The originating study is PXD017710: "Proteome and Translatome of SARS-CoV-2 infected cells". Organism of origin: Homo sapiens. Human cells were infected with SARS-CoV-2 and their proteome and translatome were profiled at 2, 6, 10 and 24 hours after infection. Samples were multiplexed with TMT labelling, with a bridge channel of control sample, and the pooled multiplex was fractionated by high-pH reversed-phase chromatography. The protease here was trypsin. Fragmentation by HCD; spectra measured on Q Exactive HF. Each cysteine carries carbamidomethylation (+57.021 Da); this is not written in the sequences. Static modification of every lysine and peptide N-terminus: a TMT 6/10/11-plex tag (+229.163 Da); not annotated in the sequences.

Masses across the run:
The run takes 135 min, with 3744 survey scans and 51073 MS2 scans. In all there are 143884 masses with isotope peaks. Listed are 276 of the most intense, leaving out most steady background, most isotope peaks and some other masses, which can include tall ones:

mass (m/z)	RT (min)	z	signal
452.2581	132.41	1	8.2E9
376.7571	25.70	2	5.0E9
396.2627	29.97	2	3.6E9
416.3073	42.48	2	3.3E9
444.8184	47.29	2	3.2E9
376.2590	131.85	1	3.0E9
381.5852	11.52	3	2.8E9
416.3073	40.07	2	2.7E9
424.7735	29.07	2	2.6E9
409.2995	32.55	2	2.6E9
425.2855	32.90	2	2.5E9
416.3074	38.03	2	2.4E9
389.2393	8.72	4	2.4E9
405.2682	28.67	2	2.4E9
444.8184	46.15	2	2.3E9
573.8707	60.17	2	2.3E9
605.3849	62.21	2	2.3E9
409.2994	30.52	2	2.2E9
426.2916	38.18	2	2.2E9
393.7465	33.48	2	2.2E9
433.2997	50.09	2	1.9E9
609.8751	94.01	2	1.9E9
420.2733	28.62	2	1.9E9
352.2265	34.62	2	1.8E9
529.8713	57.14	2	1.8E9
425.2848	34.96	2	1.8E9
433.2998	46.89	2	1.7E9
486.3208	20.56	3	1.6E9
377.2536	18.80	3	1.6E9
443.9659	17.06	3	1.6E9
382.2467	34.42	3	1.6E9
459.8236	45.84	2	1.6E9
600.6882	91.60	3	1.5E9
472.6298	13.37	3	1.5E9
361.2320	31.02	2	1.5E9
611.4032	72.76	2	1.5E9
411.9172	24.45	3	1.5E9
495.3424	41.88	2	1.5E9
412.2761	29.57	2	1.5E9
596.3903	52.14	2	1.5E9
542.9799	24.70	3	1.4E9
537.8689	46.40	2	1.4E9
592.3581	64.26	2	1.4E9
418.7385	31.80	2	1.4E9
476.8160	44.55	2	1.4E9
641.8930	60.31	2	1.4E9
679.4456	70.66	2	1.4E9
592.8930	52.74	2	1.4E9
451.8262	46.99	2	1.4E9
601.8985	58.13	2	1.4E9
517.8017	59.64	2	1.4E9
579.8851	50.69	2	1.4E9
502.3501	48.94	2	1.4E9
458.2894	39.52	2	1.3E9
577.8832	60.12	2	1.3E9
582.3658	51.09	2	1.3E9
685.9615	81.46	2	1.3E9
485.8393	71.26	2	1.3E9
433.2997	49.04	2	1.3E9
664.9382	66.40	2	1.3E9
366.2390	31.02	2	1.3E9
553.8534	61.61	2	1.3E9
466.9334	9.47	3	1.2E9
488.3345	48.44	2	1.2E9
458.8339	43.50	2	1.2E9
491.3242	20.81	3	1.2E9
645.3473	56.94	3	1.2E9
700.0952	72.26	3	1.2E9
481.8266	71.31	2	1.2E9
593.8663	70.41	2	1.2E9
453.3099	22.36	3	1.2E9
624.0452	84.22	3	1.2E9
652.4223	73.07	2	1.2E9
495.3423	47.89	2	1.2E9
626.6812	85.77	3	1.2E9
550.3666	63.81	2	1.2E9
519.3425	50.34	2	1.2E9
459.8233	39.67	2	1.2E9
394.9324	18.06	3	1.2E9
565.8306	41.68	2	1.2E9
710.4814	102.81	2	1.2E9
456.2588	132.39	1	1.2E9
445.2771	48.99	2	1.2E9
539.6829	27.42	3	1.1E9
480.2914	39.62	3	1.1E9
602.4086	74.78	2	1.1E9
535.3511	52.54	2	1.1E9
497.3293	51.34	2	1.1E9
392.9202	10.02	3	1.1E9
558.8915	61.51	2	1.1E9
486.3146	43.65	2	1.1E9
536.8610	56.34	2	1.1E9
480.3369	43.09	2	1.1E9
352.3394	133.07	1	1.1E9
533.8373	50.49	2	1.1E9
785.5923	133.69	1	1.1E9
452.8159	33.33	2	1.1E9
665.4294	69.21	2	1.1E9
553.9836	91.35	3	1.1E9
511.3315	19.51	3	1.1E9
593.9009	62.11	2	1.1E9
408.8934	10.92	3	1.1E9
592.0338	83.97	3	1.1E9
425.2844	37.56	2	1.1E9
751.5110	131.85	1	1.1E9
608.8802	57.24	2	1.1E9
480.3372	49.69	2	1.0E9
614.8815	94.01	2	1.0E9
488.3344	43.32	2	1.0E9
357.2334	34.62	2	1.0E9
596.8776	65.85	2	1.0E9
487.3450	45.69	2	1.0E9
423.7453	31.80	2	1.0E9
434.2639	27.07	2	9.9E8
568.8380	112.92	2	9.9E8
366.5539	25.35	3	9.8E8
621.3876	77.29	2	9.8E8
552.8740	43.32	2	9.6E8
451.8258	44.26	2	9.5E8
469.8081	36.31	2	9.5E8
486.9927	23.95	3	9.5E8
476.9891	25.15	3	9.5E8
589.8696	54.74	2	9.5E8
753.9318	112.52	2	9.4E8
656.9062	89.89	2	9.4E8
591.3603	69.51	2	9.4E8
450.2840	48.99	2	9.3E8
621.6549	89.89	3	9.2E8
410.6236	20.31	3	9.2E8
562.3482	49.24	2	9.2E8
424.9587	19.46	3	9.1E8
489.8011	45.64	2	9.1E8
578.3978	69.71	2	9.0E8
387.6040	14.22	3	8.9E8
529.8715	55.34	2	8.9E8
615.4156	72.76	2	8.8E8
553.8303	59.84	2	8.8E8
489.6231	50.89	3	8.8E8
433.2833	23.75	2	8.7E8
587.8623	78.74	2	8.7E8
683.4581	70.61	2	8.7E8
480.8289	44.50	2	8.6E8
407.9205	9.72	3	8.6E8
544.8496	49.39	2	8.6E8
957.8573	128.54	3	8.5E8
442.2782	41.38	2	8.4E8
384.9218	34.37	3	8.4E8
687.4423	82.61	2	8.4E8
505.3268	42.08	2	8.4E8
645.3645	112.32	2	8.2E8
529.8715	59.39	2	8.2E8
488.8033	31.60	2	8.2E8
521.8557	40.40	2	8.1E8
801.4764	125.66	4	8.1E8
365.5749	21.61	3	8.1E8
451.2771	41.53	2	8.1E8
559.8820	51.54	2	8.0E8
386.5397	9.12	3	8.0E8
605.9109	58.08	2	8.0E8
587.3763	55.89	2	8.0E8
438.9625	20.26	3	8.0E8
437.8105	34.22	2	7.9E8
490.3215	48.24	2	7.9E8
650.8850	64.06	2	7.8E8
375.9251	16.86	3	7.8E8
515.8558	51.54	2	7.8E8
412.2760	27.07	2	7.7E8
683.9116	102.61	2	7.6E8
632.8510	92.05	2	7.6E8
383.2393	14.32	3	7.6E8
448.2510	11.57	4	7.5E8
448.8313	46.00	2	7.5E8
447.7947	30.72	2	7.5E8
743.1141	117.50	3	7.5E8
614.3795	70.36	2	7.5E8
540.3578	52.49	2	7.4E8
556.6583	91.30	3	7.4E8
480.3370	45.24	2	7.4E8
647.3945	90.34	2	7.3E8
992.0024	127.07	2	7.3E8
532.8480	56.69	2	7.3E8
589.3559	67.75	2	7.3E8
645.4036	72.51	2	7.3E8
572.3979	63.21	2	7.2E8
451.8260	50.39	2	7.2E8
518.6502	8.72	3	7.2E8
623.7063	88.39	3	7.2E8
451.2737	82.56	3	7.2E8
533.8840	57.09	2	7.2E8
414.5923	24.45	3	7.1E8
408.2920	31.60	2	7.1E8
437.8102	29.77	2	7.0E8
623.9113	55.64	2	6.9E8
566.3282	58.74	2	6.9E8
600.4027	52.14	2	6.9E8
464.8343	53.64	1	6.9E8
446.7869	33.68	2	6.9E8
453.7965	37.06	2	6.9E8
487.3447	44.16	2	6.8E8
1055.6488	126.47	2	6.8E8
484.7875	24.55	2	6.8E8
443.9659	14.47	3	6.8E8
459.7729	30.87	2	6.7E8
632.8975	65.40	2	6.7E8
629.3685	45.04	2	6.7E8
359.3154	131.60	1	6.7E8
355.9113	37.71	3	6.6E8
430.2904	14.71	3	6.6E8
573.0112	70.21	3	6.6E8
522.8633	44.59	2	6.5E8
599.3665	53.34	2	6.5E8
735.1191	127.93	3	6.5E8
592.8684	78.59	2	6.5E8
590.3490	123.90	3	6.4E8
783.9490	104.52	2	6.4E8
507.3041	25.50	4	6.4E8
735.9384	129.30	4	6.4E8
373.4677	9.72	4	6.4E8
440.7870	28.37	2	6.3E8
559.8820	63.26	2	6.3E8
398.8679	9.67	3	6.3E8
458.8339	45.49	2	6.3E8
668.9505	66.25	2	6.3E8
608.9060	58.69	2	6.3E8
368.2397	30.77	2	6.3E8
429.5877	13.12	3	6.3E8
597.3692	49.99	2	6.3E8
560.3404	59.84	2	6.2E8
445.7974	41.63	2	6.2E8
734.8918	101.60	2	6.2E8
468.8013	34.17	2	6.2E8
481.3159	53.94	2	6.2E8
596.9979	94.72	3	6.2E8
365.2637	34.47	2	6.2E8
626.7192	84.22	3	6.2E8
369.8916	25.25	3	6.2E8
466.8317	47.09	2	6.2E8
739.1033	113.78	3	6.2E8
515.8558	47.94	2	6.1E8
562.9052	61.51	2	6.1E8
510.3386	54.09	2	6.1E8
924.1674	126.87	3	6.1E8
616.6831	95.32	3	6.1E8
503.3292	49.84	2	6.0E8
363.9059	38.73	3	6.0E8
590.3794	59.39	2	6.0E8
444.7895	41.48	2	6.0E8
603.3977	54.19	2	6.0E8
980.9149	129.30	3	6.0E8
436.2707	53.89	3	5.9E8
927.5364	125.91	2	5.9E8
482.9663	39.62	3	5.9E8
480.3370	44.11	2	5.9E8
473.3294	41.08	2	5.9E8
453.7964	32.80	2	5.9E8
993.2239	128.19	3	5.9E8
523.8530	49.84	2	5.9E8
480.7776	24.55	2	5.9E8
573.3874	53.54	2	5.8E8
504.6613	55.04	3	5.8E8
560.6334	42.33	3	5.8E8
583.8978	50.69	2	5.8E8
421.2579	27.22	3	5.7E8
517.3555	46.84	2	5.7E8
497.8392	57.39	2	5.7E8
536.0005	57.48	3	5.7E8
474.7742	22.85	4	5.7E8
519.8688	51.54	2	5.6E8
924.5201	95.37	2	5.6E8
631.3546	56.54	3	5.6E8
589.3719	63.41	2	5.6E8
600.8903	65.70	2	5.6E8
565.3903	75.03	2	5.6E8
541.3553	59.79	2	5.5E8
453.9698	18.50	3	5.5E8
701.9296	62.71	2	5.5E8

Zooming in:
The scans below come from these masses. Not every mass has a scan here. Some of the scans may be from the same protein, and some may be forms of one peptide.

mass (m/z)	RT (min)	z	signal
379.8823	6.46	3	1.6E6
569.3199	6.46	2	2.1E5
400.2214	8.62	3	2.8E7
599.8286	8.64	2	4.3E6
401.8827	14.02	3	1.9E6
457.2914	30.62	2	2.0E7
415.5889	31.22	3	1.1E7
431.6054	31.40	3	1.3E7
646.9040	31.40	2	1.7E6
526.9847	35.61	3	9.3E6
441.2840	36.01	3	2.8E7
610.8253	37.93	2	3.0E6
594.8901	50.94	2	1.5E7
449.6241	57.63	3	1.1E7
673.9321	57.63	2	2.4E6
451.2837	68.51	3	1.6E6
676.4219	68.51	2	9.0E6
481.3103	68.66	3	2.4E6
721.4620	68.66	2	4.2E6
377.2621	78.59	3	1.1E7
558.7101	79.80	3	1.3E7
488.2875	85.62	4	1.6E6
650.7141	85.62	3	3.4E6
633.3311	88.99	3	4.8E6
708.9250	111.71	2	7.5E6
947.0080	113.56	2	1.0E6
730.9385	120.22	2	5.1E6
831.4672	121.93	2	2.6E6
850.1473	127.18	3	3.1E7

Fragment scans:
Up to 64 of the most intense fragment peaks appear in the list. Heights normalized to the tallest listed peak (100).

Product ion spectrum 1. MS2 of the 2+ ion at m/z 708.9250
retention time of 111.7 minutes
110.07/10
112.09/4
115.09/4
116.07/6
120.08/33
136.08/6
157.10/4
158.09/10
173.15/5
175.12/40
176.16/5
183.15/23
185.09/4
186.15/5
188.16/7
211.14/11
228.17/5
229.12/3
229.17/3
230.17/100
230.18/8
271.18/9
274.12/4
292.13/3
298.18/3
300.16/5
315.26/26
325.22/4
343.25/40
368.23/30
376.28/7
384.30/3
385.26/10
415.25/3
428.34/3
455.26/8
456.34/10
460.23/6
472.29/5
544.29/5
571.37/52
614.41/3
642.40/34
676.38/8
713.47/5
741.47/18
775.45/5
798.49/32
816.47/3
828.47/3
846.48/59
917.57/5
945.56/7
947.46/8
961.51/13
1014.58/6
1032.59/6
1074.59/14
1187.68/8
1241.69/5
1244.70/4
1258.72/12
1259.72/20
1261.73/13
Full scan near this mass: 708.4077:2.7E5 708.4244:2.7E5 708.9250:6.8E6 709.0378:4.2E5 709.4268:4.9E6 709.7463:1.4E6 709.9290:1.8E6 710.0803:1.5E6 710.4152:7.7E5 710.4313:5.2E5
Ranking:
#1 LIDAVGFSPLR, probability 0.99
From: Chloride anion exchanger (SLC26A3, P40879)
Interpreted peaks: y1 at 175.12; y3 at 385.26; y4 at 472.29; y6 at 676.38; y7 at 775.45; y8 at 846.48; y9 at 961.51; y10 at 1074.59; b1 at 343.25; b2 at 456.34; b3 at 571.37; b4 at 642.40; b5 at 741.47; b6 at 798.49; b7 at 945.56; b8 at 1032.59; y1-NH3 at 158.09; y2-NH3 at 271.18; y3-NH3 at 368.23; y4-NH3 at 455.26; y8-H2O at 828.47; b8-H2O at 1014.58; a1 at 315.26; a2 at 428.34; a4 at 614.41; a5 at 713.47; a7 at 917.57; internal-VG at 157.10; internal-PL-CO at 183.15; internal-SP at 185.09; internal-PL at 211.14; internal-ID at 229.12; internal-GFS-H2O at 274.12; internal-GFS at 292.13; internal-SPL at 298.18; internal-IDA at 300.16; Imm-R-NH3 at 112.09; Imm-F at 120.08; tag ion at 230.17

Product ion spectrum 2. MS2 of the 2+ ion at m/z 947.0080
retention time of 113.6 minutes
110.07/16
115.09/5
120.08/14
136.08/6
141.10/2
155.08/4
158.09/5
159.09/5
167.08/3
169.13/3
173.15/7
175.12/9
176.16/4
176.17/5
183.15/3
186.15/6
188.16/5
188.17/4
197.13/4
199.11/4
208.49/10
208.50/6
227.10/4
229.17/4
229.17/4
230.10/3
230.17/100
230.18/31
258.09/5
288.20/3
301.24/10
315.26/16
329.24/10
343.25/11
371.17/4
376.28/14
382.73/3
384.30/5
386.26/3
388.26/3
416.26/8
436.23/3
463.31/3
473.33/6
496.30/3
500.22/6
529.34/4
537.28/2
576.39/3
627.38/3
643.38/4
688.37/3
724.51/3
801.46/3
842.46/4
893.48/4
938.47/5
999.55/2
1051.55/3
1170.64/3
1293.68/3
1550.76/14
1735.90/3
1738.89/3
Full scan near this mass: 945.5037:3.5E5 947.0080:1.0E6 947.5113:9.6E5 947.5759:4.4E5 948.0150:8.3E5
Ranking:
#1 LPCLEISQSVTGFGR, probability 0.99
From: DNA polymerase delta catalytic subunit (POLD1, P28340)
Interpreted peaks: y1 at 175.12; y4 at 436.23; y5 at 537.28; y9 at 938.47; y10 at 1051.55; y12 at 1293.68; y14 at 1550.76; b1 at 343.25; b5 at 842.46; b8 at 1170.64; y1-NH3 at 158.09; a1 at 315.26; internal-PCL at 371.17; internal-PCLE at 500.22; Imm-F at 120.08; tag ion at 230.17

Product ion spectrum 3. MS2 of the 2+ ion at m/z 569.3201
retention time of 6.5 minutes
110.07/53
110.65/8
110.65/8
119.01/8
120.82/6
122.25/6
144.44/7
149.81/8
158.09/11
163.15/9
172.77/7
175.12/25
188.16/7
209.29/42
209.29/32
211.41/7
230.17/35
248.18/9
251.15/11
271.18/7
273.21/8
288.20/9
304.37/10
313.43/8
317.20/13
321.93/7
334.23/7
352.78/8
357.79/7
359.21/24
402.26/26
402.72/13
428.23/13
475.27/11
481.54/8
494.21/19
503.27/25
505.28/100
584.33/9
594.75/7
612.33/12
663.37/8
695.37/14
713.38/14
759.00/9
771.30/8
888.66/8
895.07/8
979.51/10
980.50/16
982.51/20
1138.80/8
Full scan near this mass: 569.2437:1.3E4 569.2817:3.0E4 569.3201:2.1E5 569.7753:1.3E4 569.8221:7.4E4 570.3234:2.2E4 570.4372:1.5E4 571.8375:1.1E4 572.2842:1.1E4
Ranking:
#1 SASHTHIR, probability 0.99
From: Unconventional myosin-VIIb (MYO7B, Q6PIF6)
Interpreted peaks: y1 at 175.12; y2 at 288.20; y5 at 663.37; b1 at 317.20; b3 at 475.27; b4 at 612.33; b5 at 713.38; y1-NH3 at 158.09; y2-NH3 at 271.18; b5-H2O at 695.37; a4 at 584.33; Imm-H at 110.07; tag ion at 230.17

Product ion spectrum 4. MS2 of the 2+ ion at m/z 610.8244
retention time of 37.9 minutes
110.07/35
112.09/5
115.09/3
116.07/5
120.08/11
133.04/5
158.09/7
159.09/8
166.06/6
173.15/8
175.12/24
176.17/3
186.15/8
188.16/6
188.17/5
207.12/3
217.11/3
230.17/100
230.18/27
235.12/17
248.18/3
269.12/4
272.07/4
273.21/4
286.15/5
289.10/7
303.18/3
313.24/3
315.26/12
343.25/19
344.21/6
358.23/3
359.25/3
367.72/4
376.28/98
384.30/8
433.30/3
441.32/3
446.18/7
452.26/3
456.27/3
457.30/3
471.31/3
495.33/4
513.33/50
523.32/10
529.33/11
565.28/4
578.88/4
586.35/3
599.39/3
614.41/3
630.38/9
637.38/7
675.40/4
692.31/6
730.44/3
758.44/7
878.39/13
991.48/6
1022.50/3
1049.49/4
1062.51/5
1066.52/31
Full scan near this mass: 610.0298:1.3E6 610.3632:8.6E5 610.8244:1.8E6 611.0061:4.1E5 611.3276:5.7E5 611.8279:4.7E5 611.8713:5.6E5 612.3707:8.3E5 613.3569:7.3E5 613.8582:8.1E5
Ranking:
#1 LWTQCQR, probability 0.99
From: DNA polymerase delta catalytic subunit (POLD1, P28340)
Interpreted peaks: y1 at 175.12; y2 at 303.18; y5 at 692.31; y6 at 878.39; b1 at 343.25; b2 at 529.33; b3 at 630.38; b4 at 758.44; y1-NH3 at 158.09; y2-NH3 at 286.15; y3-NH3 at 446.18; a1 at 315.26; a4 at 730.44; Imm-R-NH3 at 112.09; Imm-C(cam) at 133.04; Imm-W at 159.09; tag ion at 230.17

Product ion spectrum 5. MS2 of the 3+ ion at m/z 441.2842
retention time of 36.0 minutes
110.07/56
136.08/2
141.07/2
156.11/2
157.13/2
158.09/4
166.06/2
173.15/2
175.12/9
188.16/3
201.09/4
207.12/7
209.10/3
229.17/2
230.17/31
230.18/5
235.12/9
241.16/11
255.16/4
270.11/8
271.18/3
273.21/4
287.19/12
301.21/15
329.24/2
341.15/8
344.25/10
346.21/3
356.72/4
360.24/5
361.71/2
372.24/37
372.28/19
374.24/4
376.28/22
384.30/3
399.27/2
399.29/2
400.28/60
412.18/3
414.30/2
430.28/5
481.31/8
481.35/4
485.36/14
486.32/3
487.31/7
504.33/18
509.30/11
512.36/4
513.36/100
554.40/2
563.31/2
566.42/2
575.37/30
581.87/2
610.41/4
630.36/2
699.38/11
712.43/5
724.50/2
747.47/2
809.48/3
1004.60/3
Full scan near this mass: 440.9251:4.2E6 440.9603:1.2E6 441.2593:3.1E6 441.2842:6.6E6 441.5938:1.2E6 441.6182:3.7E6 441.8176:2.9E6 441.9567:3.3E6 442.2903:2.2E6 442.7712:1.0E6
Ranking:
#1 GLLPHAQK, probability 0.99
From: Unconventional myosin-VIIb (MYO7B, Q6PIF6)
Interpreted peaks: y1 at 376.28; y2 at 504.33; y3 at 575.37; y4 at 712.43; y4²⁺ at 356.72; y5 at 809.48; b1 at 287.19; b2 at 400.28; b3 at 513.36; b4 at 610.41; b5 at 747.47; b5²⁺ at 374.24; y2-H2O at 486.32; y2-NH3 at 487.31; a2 at 372.28; a3 at 485.36; internal-PH-CO at 207.12; internal-HA at 209.10; internal-PH at 235.12; Imm-H at 110.07; tag ion at 230.17

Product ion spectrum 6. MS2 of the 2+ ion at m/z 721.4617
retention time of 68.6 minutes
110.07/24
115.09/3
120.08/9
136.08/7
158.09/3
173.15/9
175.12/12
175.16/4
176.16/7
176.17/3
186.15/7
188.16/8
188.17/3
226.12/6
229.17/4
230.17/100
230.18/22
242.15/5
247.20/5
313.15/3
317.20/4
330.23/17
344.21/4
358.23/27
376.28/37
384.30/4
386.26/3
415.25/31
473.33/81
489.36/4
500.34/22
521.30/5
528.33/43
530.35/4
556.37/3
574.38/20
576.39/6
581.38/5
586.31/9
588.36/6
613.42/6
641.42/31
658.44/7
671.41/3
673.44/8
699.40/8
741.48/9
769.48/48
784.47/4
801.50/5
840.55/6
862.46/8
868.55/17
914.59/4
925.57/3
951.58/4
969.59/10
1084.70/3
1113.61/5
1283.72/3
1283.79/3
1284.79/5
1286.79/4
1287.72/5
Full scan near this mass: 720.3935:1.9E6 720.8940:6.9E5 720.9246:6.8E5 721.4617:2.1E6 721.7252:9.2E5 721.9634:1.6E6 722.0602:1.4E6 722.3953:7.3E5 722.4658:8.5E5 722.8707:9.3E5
Ranking:
#1 QGLLQVTPK, probability 0.99
From: Chloride anion exchanger (SLC26A3, P40879)
Interpreted peaks: y1 at 376.28; y2 at 473.33; y3 at 574.38; y4 at 673.44; y5 at 801.50; y6 at 914.59; y8 at 1084.70; b1 at 358.23; b2 at 415.25; b3 at 528.33; b4 at 641.42; b5 at 769.48; b6 at 868.55; b7 at 969.59; y3-H2O at 556.37; y5-NH3 at 784.47; b7-H2O at 951.58; a1 at 330.23; a3 at 500.34; a4 at 613.42; a5 at 741.48; a6 at 840.55; internal-LQ at 242.15; tag ion at 230.17
Probably mixed in: NNQLYPGESFAHSIK/3 at m/z 721.73, with y2 at 489.36; y3 at 576.39; b3 at 586.31; b4 at 699.40; b5 at 862.46

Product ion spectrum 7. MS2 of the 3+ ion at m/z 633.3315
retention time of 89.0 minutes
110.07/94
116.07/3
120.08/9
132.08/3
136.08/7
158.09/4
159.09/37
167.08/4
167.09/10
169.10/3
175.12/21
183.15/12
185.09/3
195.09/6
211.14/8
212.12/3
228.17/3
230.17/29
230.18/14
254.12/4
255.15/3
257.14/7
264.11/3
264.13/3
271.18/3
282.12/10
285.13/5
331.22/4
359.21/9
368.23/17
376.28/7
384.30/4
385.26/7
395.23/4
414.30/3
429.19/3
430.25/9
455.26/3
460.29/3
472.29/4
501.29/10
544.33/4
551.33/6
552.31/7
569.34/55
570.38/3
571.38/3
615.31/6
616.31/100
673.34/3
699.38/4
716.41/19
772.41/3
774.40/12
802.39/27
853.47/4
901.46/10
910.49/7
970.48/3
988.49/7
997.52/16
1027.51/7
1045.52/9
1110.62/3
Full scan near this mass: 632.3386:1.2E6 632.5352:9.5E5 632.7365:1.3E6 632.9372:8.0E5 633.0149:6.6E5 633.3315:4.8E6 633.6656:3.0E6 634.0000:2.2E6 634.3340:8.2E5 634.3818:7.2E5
Ranking:
#1 EAADWVSGHFPSPIR, probability 0.99
From: DNA polymerase delta catalytic subunit (POLD1, P28340)
Interpreted peaks: y1 at 175.12; y3 at 385.26; y4 at 472.29; y5 at 569.34; y6 at 716.41; y7 at 853.47; y8 at 910.49; y9 at 997.52; b1 at 359.21; b2 at 430.25; b3 at 501.29; b4 at 616.31; b5 at 802.39; b6 at 901.46; b7 at 988.49; b8 at 1045.52; y1-NH3 at 158.09; y2-NH3 at 271.18; y3-NH3 at 368.23; y4-NH3 at 455.26; y5-H2O at 551.33; y5-NH3 at 552.31; y6-NH3 at 699.38; b7-H2O at 970.48; b8-H2O at 1027.51; a1 at 331.22; a5 at 774.40; internal-PS-H2O at 167.08; internal-GH-CO at 167.09; internal-PI-CO at 183.15; internal-PS at 185.09; internal-GH at 195.09; internal-PI at 211.14; internal-HF-CO at 257.14; internal-SGH-H2O at 264.11; internal-SGH at 282.12; internal-HF at 285.13; internal-PSPI at 395.23; internal-SGHF at 429.19; Imm-H at 110.07; Imm-F at 120.08; Imm-W at 159.09; tag ion at 230.17

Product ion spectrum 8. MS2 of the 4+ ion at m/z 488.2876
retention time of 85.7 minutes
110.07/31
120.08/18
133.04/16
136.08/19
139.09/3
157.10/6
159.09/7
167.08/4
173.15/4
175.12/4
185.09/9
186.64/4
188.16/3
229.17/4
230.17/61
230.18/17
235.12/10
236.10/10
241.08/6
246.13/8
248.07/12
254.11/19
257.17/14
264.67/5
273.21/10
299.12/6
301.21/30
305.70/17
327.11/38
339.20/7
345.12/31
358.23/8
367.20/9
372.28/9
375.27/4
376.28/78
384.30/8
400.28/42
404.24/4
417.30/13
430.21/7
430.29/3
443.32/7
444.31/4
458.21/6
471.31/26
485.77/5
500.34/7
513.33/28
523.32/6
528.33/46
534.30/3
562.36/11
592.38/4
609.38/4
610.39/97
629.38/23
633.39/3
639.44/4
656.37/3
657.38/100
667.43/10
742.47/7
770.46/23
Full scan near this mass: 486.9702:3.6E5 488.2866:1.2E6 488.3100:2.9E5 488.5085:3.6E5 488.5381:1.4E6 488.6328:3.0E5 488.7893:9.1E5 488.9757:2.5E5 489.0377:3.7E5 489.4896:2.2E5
Ranking:
#1 AVQELLPSCIPHK, probability 0.99
From: Unconventional myosin-VIIb (MYO7B, Q6PIF6)
Interpreted peaks: y1 at 376.28; y2 at 513.33; y2²⁺ at 257.17; y3 at 610.39; y3²⁺ at 305.70; y6²⁺ at 485.77; y7²⁺ at 534.30; b1 at 301.21; b2 at 400.28; b3 at 528.33; b4 at 657.38; b5 at 770.46; y3-H2O at 592.38; a1 at 273.21; a2 at 372.28; a3 at 500.34; a4 at 629.38; a5 at 742.47; internal-PS-CO at 157.10; internal-PS-H2O at 167.08; internal-PS at 185.09; internal-PH at 235.12; internal-SC at 248.07; internal-PSC-H2O at 327.11; internal-PSC at 345.12; internal-LPSC at 458.21; Imm-H at 110.07; Imm-C(cam) at 133.04; tag ion at 230.17

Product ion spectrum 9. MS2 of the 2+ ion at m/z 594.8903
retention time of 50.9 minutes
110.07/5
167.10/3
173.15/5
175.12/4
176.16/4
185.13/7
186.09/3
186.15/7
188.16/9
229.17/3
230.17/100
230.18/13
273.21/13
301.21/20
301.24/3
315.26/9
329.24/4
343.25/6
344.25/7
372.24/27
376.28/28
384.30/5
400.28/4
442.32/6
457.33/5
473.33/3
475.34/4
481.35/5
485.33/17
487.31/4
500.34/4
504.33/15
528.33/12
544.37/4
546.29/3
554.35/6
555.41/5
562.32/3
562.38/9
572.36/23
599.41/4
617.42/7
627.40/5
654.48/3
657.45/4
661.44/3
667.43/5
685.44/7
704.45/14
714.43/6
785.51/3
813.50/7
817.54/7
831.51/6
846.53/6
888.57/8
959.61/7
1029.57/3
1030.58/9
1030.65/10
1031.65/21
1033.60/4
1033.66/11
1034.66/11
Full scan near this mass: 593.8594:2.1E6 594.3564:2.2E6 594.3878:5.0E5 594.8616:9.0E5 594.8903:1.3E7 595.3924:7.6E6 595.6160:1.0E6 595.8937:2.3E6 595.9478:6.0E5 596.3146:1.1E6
Ranking:
#1 AALSIQK, probability 0.99
From: Unconventional myosin-VIIb (MYO7B, Q6PIF6) (or a close relative)
Interpreted peaks: y1 at 376.28; y2 at 504.33; y3 at 617.42; y4 at 704.45; y5 at 817.54; y6 at 888.57; b1 at 301.21; b2 at 372.24; b3 at 485.33; b4 at 572.36; b5 at 685.44; b6 at 813.50; y2-NH3 at 487.31; y3-H2O at 599.41; b4-H2O at 554.35; b5-H2O at 667.43; a1 at 273.21; a2 at 344.25; a3 at 457.33; a4 at 544.37; a5 at 657.45; a6 at 785.51; tag ion at 230.17

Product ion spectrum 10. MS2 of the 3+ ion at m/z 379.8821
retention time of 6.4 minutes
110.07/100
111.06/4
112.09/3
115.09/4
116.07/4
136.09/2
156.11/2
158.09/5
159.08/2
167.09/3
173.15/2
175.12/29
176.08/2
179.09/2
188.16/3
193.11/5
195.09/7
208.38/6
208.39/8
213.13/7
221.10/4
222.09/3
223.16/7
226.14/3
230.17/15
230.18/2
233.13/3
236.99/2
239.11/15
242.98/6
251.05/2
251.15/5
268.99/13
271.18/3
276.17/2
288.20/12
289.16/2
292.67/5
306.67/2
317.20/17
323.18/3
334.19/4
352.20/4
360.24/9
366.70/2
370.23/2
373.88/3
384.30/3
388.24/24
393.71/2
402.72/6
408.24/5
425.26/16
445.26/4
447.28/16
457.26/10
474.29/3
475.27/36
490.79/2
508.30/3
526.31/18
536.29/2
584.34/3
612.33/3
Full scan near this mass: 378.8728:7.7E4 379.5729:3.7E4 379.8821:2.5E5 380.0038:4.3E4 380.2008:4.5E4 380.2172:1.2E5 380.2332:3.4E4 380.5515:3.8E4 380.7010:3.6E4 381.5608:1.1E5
The same neutral mass as scan 3, in a different charge state and at about the same time. Shared peaks include that scan's b1, b3, b4, y1 and y2.
Ranking:
#1 SASHTHIR, probability 0.99
From: Unconventional myosin-VIIb (MYO7B, Q6PIF6)
Interpreted peaks: y1 at 175.12; y2 at 288.20; y3 at 425.26; y3²⁺ at 213.13; y4 at 526.31; b1 at 317.20; b2 at 388.24; b3 at 475.27; b4 at 612.33; b4²⁺ at 306.67; y1-NH3 at 158.09; y2-NH3 at 271.18; y3-NH3 at 408.24; y4-H2O at 508.30; y5-H2O²⁺ at 323.18; y6-H2O²⁺ at 366.70; b2-H2O at 370.23; b3-H2O at 457.26; a2 at 360.24; a3 at 447.28; a4 at 584.34; precursor-H2O³⁺ at 373.88; internal-AS at 159.08; internal-HT-H2O at 221.10; internal-HI-CO at 223.16; internal-HT at 239.11; internal-HI at 251.15; internal-THI-H2O at 334.19; internal-THI at 352.20; Imm-H at 110.07; Imm-R-NH3 at 112.09; tag ion at 230.17

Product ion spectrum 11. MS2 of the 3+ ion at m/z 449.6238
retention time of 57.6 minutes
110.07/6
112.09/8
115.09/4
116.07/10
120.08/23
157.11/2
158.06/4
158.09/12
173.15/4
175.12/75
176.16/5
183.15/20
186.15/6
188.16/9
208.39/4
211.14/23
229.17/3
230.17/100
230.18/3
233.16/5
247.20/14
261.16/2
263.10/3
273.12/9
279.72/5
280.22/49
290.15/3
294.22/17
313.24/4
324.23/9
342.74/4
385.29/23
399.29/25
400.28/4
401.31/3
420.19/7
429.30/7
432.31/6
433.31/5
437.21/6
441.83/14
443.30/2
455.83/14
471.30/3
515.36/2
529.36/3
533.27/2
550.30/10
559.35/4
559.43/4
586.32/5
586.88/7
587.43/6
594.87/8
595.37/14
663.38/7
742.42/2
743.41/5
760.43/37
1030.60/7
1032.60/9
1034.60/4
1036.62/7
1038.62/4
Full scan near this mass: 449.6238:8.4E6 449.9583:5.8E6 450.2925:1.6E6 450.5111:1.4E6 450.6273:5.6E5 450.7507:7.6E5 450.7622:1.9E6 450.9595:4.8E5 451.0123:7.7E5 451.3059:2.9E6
Ranking:
#1 KPLLFDR, probability 0.99
From: Unconventional myosin-VIIb (MYO7B, Q6PIF6)
Interpreted peaks: y1 at 175.12; y2 at 290.15; y3 at 437.21; y4 at 550.30; y5 at 663.38; y6 at 760.43; b1 at 587.43; b1²⁺ at 294.22; b2²⁺ at 342.74; b3²⁺ at 399.29; b4²⁺ at 455.83; b5²⁺ at 529.36; b6²⁺ at 586.88; y1-H2O at 157.11; y1-NH3 at 158.09; y2-NH3 at 273.12; y3-NH3 at 420.19; y4-NH3 at 533.27; y6-H2O at 742.42; y6-NH3 at 743.41; a1 at 559.43; internal-PLL at 324.23; internal-PLLF at 471.30; internal-PLLFD at 586.32; Imm-R-NH3 at 112.09; Imm-F at 120.08; tag ion at 230.17

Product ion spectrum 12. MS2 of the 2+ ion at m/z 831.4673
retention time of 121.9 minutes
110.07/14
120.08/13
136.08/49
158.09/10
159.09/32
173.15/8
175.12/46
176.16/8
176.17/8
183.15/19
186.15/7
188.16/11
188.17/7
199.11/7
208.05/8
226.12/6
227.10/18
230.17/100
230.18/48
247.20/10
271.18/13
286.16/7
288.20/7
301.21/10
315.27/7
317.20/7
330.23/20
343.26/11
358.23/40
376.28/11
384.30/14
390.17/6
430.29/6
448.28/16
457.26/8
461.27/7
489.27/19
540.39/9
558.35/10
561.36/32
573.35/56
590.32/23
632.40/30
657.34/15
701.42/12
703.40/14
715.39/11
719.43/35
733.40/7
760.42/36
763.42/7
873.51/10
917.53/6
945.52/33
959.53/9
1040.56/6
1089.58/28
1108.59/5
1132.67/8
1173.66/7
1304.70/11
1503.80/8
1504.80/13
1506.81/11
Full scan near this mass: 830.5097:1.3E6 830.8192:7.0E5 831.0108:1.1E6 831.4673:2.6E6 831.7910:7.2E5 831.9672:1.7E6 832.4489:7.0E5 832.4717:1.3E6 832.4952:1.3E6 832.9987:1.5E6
Ranking:
#1 QMTLGITDVWLR, probability 0.99
From: Unconventional myosin-VIIb (MYO7B, Q6PIF6)
Interpreted peaks: y1 at 175.12; y2 at 288.20; y4 at 573.35; y8 at 959.53; y10 at 1173.66; y11 at 1304.70; b1 at 358.23; b2 at 489.27; b3 at 590.32; b4 at 703.40; b5 at 760.42; b6 at 873.51; b8 at 1089.58; y1-NH3 at 158.09; y2-NH3 at 271.18; y3-NH3 at 457.26; a1 at 330.23; a2 at 461.27; Imm-W at 159.09; tag ion at 230.17

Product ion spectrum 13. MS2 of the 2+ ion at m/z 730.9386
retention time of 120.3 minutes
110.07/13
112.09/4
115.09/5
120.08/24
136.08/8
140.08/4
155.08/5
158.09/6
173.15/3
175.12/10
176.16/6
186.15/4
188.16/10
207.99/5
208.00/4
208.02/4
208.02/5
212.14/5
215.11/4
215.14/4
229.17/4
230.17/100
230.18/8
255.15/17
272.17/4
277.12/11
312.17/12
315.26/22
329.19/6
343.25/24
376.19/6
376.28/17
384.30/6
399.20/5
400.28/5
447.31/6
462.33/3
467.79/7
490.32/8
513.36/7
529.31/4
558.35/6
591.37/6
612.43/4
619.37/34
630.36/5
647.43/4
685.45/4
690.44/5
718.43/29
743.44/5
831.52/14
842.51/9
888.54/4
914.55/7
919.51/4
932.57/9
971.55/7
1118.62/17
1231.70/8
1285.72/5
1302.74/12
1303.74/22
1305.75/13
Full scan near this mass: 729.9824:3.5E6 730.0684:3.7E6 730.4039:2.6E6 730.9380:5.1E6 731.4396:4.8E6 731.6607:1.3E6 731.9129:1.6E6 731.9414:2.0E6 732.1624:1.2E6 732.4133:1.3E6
Ranking:
#1 LFEVITLSGPR, probability 0.99
From: Unconventional myosin-VIIb (MYO7B, Q6PIF6)
Interpreted peaks: y1 at 175.12; y2 at 272.17; y3 at 329.19; y5 at 529.31; y6 at 630.36; y7 at 743.44; y8 at 842.51; y9 at 971.55; y10 at 1118.62; b1 at 343.25; b2 at 490.32; b3 at 619.37; b4 at 718.43; b5 at 831.52; b6 at 932.57; y1-NH3 at 158.09; y2-NH3 at 255.15; y3-NH3 at 312.17; y4-NH3 at 399.20; b6-H2O at 914.55; a1 at 315.26; a2 at 462.33; a3 at 591.37; a4 at 690.44; internal-GP at 155.08; internal-IT at 215.14; internal-FE at 277.12; internal-FEV at 376.19; Imm-R-NH3 at 112.09; Imm-F at 120.08; tag ion at 230.17

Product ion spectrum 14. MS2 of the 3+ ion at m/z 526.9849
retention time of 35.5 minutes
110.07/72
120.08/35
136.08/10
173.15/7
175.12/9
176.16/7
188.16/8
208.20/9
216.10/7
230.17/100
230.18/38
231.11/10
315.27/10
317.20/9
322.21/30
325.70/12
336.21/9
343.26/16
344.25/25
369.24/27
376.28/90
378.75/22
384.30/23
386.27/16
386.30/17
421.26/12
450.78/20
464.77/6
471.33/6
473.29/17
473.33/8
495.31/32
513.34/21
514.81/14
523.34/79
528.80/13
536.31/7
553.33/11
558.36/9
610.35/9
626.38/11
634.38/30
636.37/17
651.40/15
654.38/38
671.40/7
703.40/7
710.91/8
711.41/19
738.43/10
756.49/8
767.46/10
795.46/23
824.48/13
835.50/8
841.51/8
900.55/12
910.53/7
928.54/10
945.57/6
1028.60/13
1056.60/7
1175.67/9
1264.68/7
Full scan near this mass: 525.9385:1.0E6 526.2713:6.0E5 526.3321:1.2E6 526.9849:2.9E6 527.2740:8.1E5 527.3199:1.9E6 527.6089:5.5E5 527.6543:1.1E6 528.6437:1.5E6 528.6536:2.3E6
Ranking:
#1 RPSTLGSQFK, probability 0.99
From: Unconventional myosin-VIIb (MYO7B, Q6PIF6)
Interpreted peaks: y1 at 376.28; y2 at 523.34; y3 at 651.40; y4 at 738.43; y5 at 795.46; b1 at 386.27; b4 at 671.40; b4²⁺ at 336.21; b6 at 841.51; b6²⁺ at 421.26; b7 at 928.54; b7²⁺ at 464.77; b8 at 1056.60; b8²⁺ at 528.80; y3-NH3 at 634.38; b3-NH3 at 553.33; b4-NH3 at 654.38; b5-NH3 at 767.46; b6-NH3 at 824.48; b7-H2O at 910.53; a7 at 900.55; a8 at 1028.60; Imm-F at 120.08; tag ion at 230.17

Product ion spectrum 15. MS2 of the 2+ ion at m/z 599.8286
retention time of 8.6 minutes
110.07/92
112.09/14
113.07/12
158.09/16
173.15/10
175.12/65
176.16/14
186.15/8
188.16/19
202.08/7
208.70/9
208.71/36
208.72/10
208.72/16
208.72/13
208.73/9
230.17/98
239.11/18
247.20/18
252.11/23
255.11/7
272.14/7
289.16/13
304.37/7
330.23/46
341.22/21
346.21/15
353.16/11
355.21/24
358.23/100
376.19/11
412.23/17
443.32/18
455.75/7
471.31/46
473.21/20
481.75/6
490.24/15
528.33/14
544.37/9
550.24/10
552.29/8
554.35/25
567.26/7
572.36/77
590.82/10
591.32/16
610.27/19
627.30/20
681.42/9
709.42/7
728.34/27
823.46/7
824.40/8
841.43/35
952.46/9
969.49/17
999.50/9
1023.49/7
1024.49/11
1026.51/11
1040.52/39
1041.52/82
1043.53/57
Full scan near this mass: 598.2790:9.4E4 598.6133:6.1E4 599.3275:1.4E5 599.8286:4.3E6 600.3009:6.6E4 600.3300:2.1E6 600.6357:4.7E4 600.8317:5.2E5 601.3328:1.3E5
Ranking:
#1 QLTHNSNR, probability 0.99
From: Unconventional myosin-VIIb (MYO7B, Q6PIF6)
Interpreted peaks: y1 at 175.12; y2 at 289.16; y3 at 376.19; y4 at 490.24; y5 at 627.30; y6 at 728.34; y7 at 841.43; b1 at 358.23; b2 at 471.31; b3 at 572.36; b4 at 709.42; b4²⁺ at 355.21; b5 at 823.46; b5²⁺ at 412.23; b6²⁺ at 455.75; y1-NH3 at 158.09; y2-NH3 at 272.14; y4-NH3 at 473.21; y5-NH3 at 610.27; y7-NH3 at 824.40; b3-H2O at 554.35; b4-H2O²⁺ at 346.21; a1 at 330.23; a2 at 443.32; a3 at 544.37; a4 at 681.42; precursor-H2O²⁺ at 590.82; precursor-NH3²⁺ at 591.32; internal-NS at 202.08; internal-TH at 239.11; internal-HN at 252.11; internal-THN at 353.16; Imm-H at 110.07; Imm-R-NH3 at 112.09; tag ion at 230.17

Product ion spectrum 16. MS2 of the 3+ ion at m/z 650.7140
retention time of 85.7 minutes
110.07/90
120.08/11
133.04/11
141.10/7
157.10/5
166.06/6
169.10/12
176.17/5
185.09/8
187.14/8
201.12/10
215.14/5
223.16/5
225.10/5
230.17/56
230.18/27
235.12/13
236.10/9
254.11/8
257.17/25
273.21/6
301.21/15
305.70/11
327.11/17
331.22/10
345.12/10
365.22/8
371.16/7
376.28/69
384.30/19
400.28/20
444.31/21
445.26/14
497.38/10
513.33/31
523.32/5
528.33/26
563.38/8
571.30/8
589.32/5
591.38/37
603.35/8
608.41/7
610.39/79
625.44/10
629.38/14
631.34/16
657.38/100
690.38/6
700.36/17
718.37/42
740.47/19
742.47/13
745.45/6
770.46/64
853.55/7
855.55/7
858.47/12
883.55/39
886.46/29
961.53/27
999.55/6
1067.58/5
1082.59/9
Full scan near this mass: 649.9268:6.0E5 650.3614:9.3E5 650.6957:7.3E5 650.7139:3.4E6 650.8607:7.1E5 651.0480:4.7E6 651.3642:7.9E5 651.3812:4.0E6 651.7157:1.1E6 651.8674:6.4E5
Same neutral mass as scan 8, at another charge and at about the same time. Recurring here: that scan's b3, b4, b5, y1, y2, y2²⁺, y3 and y3²⁺.
Ranking:
#1 AVQELLPSCIPHK, probability 0.99
From: Unconventional myosin-VIIb (MYO7B, Q6PIF6)
Interpreted peaks: y1 at 376.28; y2 at 513.33; y2²⁺ at 257.17; y3 at 610.39; y3²⁺ at 305.70; y7 at 1067.58; b1 at 301.21; b2 at 400.28; b3 at 528.33; b4 at 657.38; b5 at 770.46; b6 at 883.55; a1 at 273.21; a4 at 629.38; a5 at 742.47; a6 at 855.55; internal-PS-CO at 157.10; internal-PS at 185.09; internal-PH at 235.12; internal-PSC-H2O at 327.11; internal-PSC at 345.12; Imm-H at 110.07; Imm-C(cam) at 133.04; tag ion at 230.17

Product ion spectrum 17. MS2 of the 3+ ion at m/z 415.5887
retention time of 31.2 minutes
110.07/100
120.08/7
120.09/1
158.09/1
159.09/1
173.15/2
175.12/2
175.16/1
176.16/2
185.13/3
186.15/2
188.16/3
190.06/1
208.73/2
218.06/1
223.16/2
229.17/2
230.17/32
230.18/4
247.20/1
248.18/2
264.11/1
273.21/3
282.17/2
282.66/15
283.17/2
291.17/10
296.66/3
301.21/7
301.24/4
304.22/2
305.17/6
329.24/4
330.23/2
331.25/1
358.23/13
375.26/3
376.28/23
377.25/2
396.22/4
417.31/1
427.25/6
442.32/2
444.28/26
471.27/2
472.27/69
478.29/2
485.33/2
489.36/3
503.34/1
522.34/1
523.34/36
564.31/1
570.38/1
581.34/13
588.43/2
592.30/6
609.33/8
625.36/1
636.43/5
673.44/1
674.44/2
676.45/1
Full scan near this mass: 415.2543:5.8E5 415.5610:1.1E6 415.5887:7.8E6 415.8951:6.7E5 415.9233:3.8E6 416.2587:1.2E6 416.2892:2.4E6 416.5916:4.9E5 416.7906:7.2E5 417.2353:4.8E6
Ranking:
#1 AGNHLFK, probability 0.99
From: Unconventional myosin-VIIb (MYO7B, Q6PIF6)
Interpreted peaks: y1 at 376.28; y2 at 523.34; y3 at 636.43; b1 at 301.21; b2 at 358.23; b3 at 472.27; b4 at 609.33; b4²⁺ at 305.17; b4-NH3 at 592.30; b4-NH3²⁺ at 296.66; a1 at 273.21; a2 at 330.23; a4 at 581.34; Imm-H at 110.07; Imm-F at 120.08; tag ion at 230.17

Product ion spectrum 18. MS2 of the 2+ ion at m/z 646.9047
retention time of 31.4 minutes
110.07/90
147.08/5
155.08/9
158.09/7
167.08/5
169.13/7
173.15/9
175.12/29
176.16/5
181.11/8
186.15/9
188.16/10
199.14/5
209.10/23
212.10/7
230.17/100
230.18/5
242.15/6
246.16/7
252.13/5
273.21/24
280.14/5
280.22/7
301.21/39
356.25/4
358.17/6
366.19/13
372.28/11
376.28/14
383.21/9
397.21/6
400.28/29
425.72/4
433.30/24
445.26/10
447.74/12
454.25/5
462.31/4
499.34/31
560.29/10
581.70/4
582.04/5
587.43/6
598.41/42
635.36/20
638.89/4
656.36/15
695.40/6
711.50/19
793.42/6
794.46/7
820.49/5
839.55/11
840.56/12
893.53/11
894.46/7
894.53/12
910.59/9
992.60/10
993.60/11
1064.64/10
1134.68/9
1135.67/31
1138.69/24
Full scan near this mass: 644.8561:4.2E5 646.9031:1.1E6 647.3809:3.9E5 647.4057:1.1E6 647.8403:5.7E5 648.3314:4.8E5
Ranking:
#1 AVVVIQAHAR, probability 0.99
From: Unconventional myosin-VIIb (MYO7B, Q6PIF6)
Interpreted peaks: y1 at 175.12; y2 at 246.16; y3 at 383.21; y4 at 454.25; y6 at 695.40; y7 at 794.46; y8 at 893.53; y9 at 992.60; b1 at 301.21; b2 at 400.28; b3 at 499.34; b4 at 598.41; b5 at 711.50; b6 at 839.55; b7 at 910.59; y1-NH3 at 158.09; y3-NH3 at 366.19; a1 at 273.21; a2 at 372.28; internal-AH-CO at 181.11; internal-VV at 199.14; internal-AH at 209.10; internal-IQ at 242.15; internal-AHA at 280.14; Imm-H at 110.07; tag ion at 230.17; y8 M+1 at 894.53; y9 M+1 at 993.60

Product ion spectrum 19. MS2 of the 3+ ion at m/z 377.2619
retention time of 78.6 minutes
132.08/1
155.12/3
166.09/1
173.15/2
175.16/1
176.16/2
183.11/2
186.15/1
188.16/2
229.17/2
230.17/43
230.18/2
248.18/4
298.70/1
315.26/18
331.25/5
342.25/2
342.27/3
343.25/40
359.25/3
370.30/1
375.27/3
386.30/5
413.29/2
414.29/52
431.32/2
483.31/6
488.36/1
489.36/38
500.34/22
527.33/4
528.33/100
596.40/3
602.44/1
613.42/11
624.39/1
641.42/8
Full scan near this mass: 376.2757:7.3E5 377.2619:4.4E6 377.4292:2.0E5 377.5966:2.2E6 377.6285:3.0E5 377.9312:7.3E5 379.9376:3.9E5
Ranking:
#1 AIGGIIK, probability 0.65
From: Unconventional myosin-VIIb (MYO7B, Q6PIF6) (or a close relative), if the peptide is right
Interpreted peaks: y2 at 489.36; y3 at 602.44; b2 at 414.29; b4 at 528.33; b5 at 641.42; y1-NH3 at 359.25; a2 at 386.30; a4 at 500.34; a5 at 613.42; tag ion at 230.17

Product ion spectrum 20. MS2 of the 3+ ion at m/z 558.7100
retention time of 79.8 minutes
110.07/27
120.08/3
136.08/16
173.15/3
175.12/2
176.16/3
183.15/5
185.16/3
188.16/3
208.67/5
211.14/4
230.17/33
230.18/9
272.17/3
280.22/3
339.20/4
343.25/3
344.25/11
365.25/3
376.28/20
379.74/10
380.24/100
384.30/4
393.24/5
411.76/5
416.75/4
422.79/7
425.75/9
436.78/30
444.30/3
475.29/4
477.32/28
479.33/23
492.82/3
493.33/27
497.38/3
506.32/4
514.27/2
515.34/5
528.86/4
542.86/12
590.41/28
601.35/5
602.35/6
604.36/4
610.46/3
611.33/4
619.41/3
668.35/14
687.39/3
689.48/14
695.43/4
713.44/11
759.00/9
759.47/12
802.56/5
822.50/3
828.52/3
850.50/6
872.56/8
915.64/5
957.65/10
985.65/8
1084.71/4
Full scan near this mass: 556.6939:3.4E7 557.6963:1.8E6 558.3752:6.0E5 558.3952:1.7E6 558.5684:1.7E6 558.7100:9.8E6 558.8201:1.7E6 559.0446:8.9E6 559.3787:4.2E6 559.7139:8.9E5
Ranking:
#1 KGDLLVLTK, probability 0.99
From: Unconventional myosin-VIIb (MYO7B, Q6PIF6)
Interpreted peaks: y1 at 376.28; y2 at 477.32; y3 at 590.41; y4 at 689.48; y5 at 802.56; y6 at 915.64; b3 at 759.47; b3²⁺ at 380.24; b4 at 872.56; b4²⁺ at 436.78; b5 at 985.65; b5²⁺ at 493.33; b6 at 1084.71; b6²⁺ at 542.86; a5 at 957.65; tag ion at 230.17

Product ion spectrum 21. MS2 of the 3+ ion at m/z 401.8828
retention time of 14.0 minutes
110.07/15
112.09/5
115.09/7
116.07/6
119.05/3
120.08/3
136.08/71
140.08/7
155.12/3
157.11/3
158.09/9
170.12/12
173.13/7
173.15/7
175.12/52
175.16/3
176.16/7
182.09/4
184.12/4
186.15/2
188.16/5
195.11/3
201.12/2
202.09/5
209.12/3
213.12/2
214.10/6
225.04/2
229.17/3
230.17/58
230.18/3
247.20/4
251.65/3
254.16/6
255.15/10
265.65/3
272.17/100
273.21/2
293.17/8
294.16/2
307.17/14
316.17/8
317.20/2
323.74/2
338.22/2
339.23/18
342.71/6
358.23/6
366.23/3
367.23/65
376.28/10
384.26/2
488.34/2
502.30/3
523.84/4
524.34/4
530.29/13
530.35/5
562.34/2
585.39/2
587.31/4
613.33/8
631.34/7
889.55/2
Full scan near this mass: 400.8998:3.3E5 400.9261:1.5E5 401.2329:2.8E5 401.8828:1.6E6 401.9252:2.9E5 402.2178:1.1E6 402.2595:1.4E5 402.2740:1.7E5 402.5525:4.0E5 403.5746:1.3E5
Ranking:
#1 HYTVSDPR, probability 0.80
From: Sorting nexin-15 (SNX15, Q9NRS6), if the peptide is right
Interpreted peaks: y1 at 175.12; y2 at 272.17; b1 at 367.23; b1²⁺ at 184.12; b2 at 530.29; b2²⁺ at 265.65; b3 at 631.34; b3²⁺ at 316.17; y1-H2O at 157.11; y1-NH3 at 158.09; y2-H2O at 254.16; y2-NH3 at 255.15; b3-H2O at 613.33; b3-H2O²⁺ at 307.17; a1 at 339.23; a2 at 502.30; internal-TV-CO at 173.13; internal-TV at 201.12; Imm-H at 110.07; Imm-R-NH3 at 112.09; Imm-Y at 136.08; tag ion at 230.17

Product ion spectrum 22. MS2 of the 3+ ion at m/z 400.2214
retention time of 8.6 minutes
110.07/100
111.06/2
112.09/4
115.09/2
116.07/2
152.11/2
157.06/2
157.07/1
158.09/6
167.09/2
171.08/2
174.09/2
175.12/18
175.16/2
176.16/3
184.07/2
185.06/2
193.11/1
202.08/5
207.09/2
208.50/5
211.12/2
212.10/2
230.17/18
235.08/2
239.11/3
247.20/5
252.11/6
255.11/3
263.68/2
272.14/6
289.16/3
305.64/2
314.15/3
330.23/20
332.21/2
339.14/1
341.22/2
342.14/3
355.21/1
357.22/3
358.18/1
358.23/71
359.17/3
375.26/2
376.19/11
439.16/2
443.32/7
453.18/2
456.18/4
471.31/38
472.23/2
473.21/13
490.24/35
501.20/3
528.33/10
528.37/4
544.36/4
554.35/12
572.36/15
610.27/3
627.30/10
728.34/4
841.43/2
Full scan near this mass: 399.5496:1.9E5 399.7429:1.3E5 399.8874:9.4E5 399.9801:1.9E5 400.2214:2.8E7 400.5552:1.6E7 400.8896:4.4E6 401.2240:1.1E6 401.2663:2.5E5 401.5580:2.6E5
Same neutral mass as scan 15, at another charge and at about the same time. The peaks in common include that scan's b4²⁺, y1, y2, y3, y4, y5, y6 and y7.
Ranking:
#1 QLTHNSNR, probability 0.99
From: Unconventional myosin-VIIb (MYO7B, Q6PIF6)
Interpreted peaks: y1 at 175.12; y2 at 289.16; y3 at 376.19; y4 at 490.24; y5 at 627.30; y5²⁺ at 314.15; y6 at 728.34; y7 at 841.43; b1 at 358.23; b2 at 471.31; b3 at 572.36; b4²⁺ at 355.21; y1-NH3 at 158.09; y2-NH3 at 272.14; y3-H2O at 358.18; y3-NH3 at 359.17; y4-H2O at 472.23; y4-NH3 at 473.21; y5-NH3 at 610.27; y5-NH3²⁺ at 305.64; b3-H2O at 554.35; a1 at 330.23; a2 at 443.32; a3 at 544.36; internal-NS-CO at 174.09; internal-NS-H2O at 184.07; internal-NS at 202.08; internal-TH-CO at 211.12; internal-TH at 239.11; internal-HN at 252.11; internal-HNS at 339.14; internal-HNSN at 453.18; Imm-H at 110.07; Imm-R-NH3 at 112.09; tag ion at 230.17

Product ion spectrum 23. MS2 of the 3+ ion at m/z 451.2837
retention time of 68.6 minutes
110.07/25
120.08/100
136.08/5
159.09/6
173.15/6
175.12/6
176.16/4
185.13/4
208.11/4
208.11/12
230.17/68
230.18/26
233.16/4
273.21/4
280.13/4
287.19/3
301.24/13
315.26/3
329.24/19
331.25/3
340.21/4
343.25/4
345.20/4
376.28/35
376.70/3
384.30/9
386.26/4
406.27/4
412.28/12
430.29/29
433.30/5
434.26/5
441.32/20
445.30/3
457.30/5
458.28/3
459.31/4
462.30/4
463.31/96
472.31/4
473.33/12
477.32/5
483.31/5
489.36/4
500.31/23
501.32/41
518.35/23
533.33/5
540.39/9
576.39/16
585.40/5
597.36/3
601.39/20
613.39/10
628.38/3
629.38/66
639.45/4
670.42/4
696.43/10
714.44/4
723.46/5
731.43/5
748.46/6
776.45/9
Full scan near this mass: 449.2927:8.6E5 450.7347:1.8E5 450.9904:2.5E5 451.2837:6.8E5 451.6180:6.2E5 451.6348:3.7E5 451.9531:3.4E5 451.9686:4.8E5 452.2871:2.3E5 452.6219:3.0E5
Ranking:
#1 VTAQFISK, probability 0.99
From: Sorting nexin-15 (SNX15, Q9NRS6)
Interpreted peaks: y1 at 376.28; y2 at 463.31; y3 at 576.39; y4 at 723.46; b1 at 329.24; b2 at 430.29; b3 at 501.32; b4 at 629.38; b5 at 776.45; y2-H2O at 445.30; b2-H2O at 412.28; b3-H2O at 483.31; a1 at 301.24; a3 at 473.33; a4 at 601.39; a5 at 748.46; Imm-F at 120.08; tag ion at 230.17

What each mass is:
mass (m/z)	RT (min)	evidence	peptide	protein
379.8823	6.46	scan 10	SASHTHIR	MYO7B
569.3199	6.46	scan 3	SASHTHIR	MYO7B
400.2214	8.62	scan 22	QLTHNSNR	MYO7B
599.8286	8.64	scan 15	QLTHNSNR	MYO7B
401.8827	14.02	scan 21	HYTVSDPR (uncertain)	SNX15, if the peptide is right
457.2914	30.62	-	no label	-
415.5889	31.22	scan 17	AGNHLFK	MYO7B
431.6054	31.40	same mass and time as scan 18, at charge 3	AVVVIQAHAR	MYO7B
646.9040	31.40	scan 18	AVVVIQAHAR	MYO7B
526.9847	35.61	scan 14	RPSTLGSQFK	MYO7B
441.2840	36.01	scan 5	GLLPHAQK	MYO7B
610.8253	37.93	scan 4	LWTQCQR	POLD1
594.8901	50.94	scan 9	AALSIQK	MYO7B (or a close relative)
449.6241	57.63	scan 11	KPLLFDR	MYO7B
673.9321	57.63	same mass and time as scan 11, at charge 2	KPLLFDR	MYO7B
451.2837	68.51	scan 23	VTAQFISK	SNX15
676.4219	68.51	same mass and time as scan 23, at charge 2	VTAQFISK	SNX15
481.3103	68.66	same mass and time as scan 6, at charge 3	QGLLQVTPK	SLC26A3
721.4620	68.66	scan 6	QGLLQVTPK	SLC26A3
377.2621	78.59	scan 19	AIGGIIK (uncertain)	MYO7B (or a close relative), if the peptide is right
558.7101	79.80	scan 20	KGDLLVLTK	MYO7B
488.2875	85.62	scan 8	AVQELLPSCIPHK	MYO7B
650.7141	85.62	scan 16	AVQELLPSCIPHK	MYO7B
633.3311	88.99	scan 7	EAADWVSGHFPSPIR	POLD1
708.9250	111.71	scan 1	LIDAVGFSPLR	SLC26A3
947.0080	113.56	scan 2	LPCLEISQSVTGFGR	POLD1
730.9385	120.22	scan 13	LFEVITLSGPR	MYO7B
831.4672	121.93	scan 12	QMTLGITDVWLR	MYO7B
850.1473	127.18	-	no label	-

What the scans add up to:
- Scans 1 and 6: 2 peptides of Chloride anion exchanger (SLC26A3, P40879). These scans cover residues 556-566 and 584-592 of its 764 residues.
- Scans 2, 4 and 7: 3 peptides of DNA polymerase delta catalytic subunit (POLD1, P28340). These scans cover residues 711-725, 777-791 and 1054-1060 of its 1107 residues.
- Scans 3, 5, 8, 9, 10, 11, 12, 13, 14, 15, 16, 17, 18, 20 and 22: 12 peptides of Unconventional myosin-VIIb (MYO7B, Q6PIF6). These scans cover residues 612-618, 625-634, 662-668, 722-733, 766-772, 858-867, 984-991, 1347-1359, 1411-1421, 1525-1533, 1717-1724 and 1746-1753 of its 2116 residues. 1 of the peptides could also come from a close relative. Scan 19 may belong here too.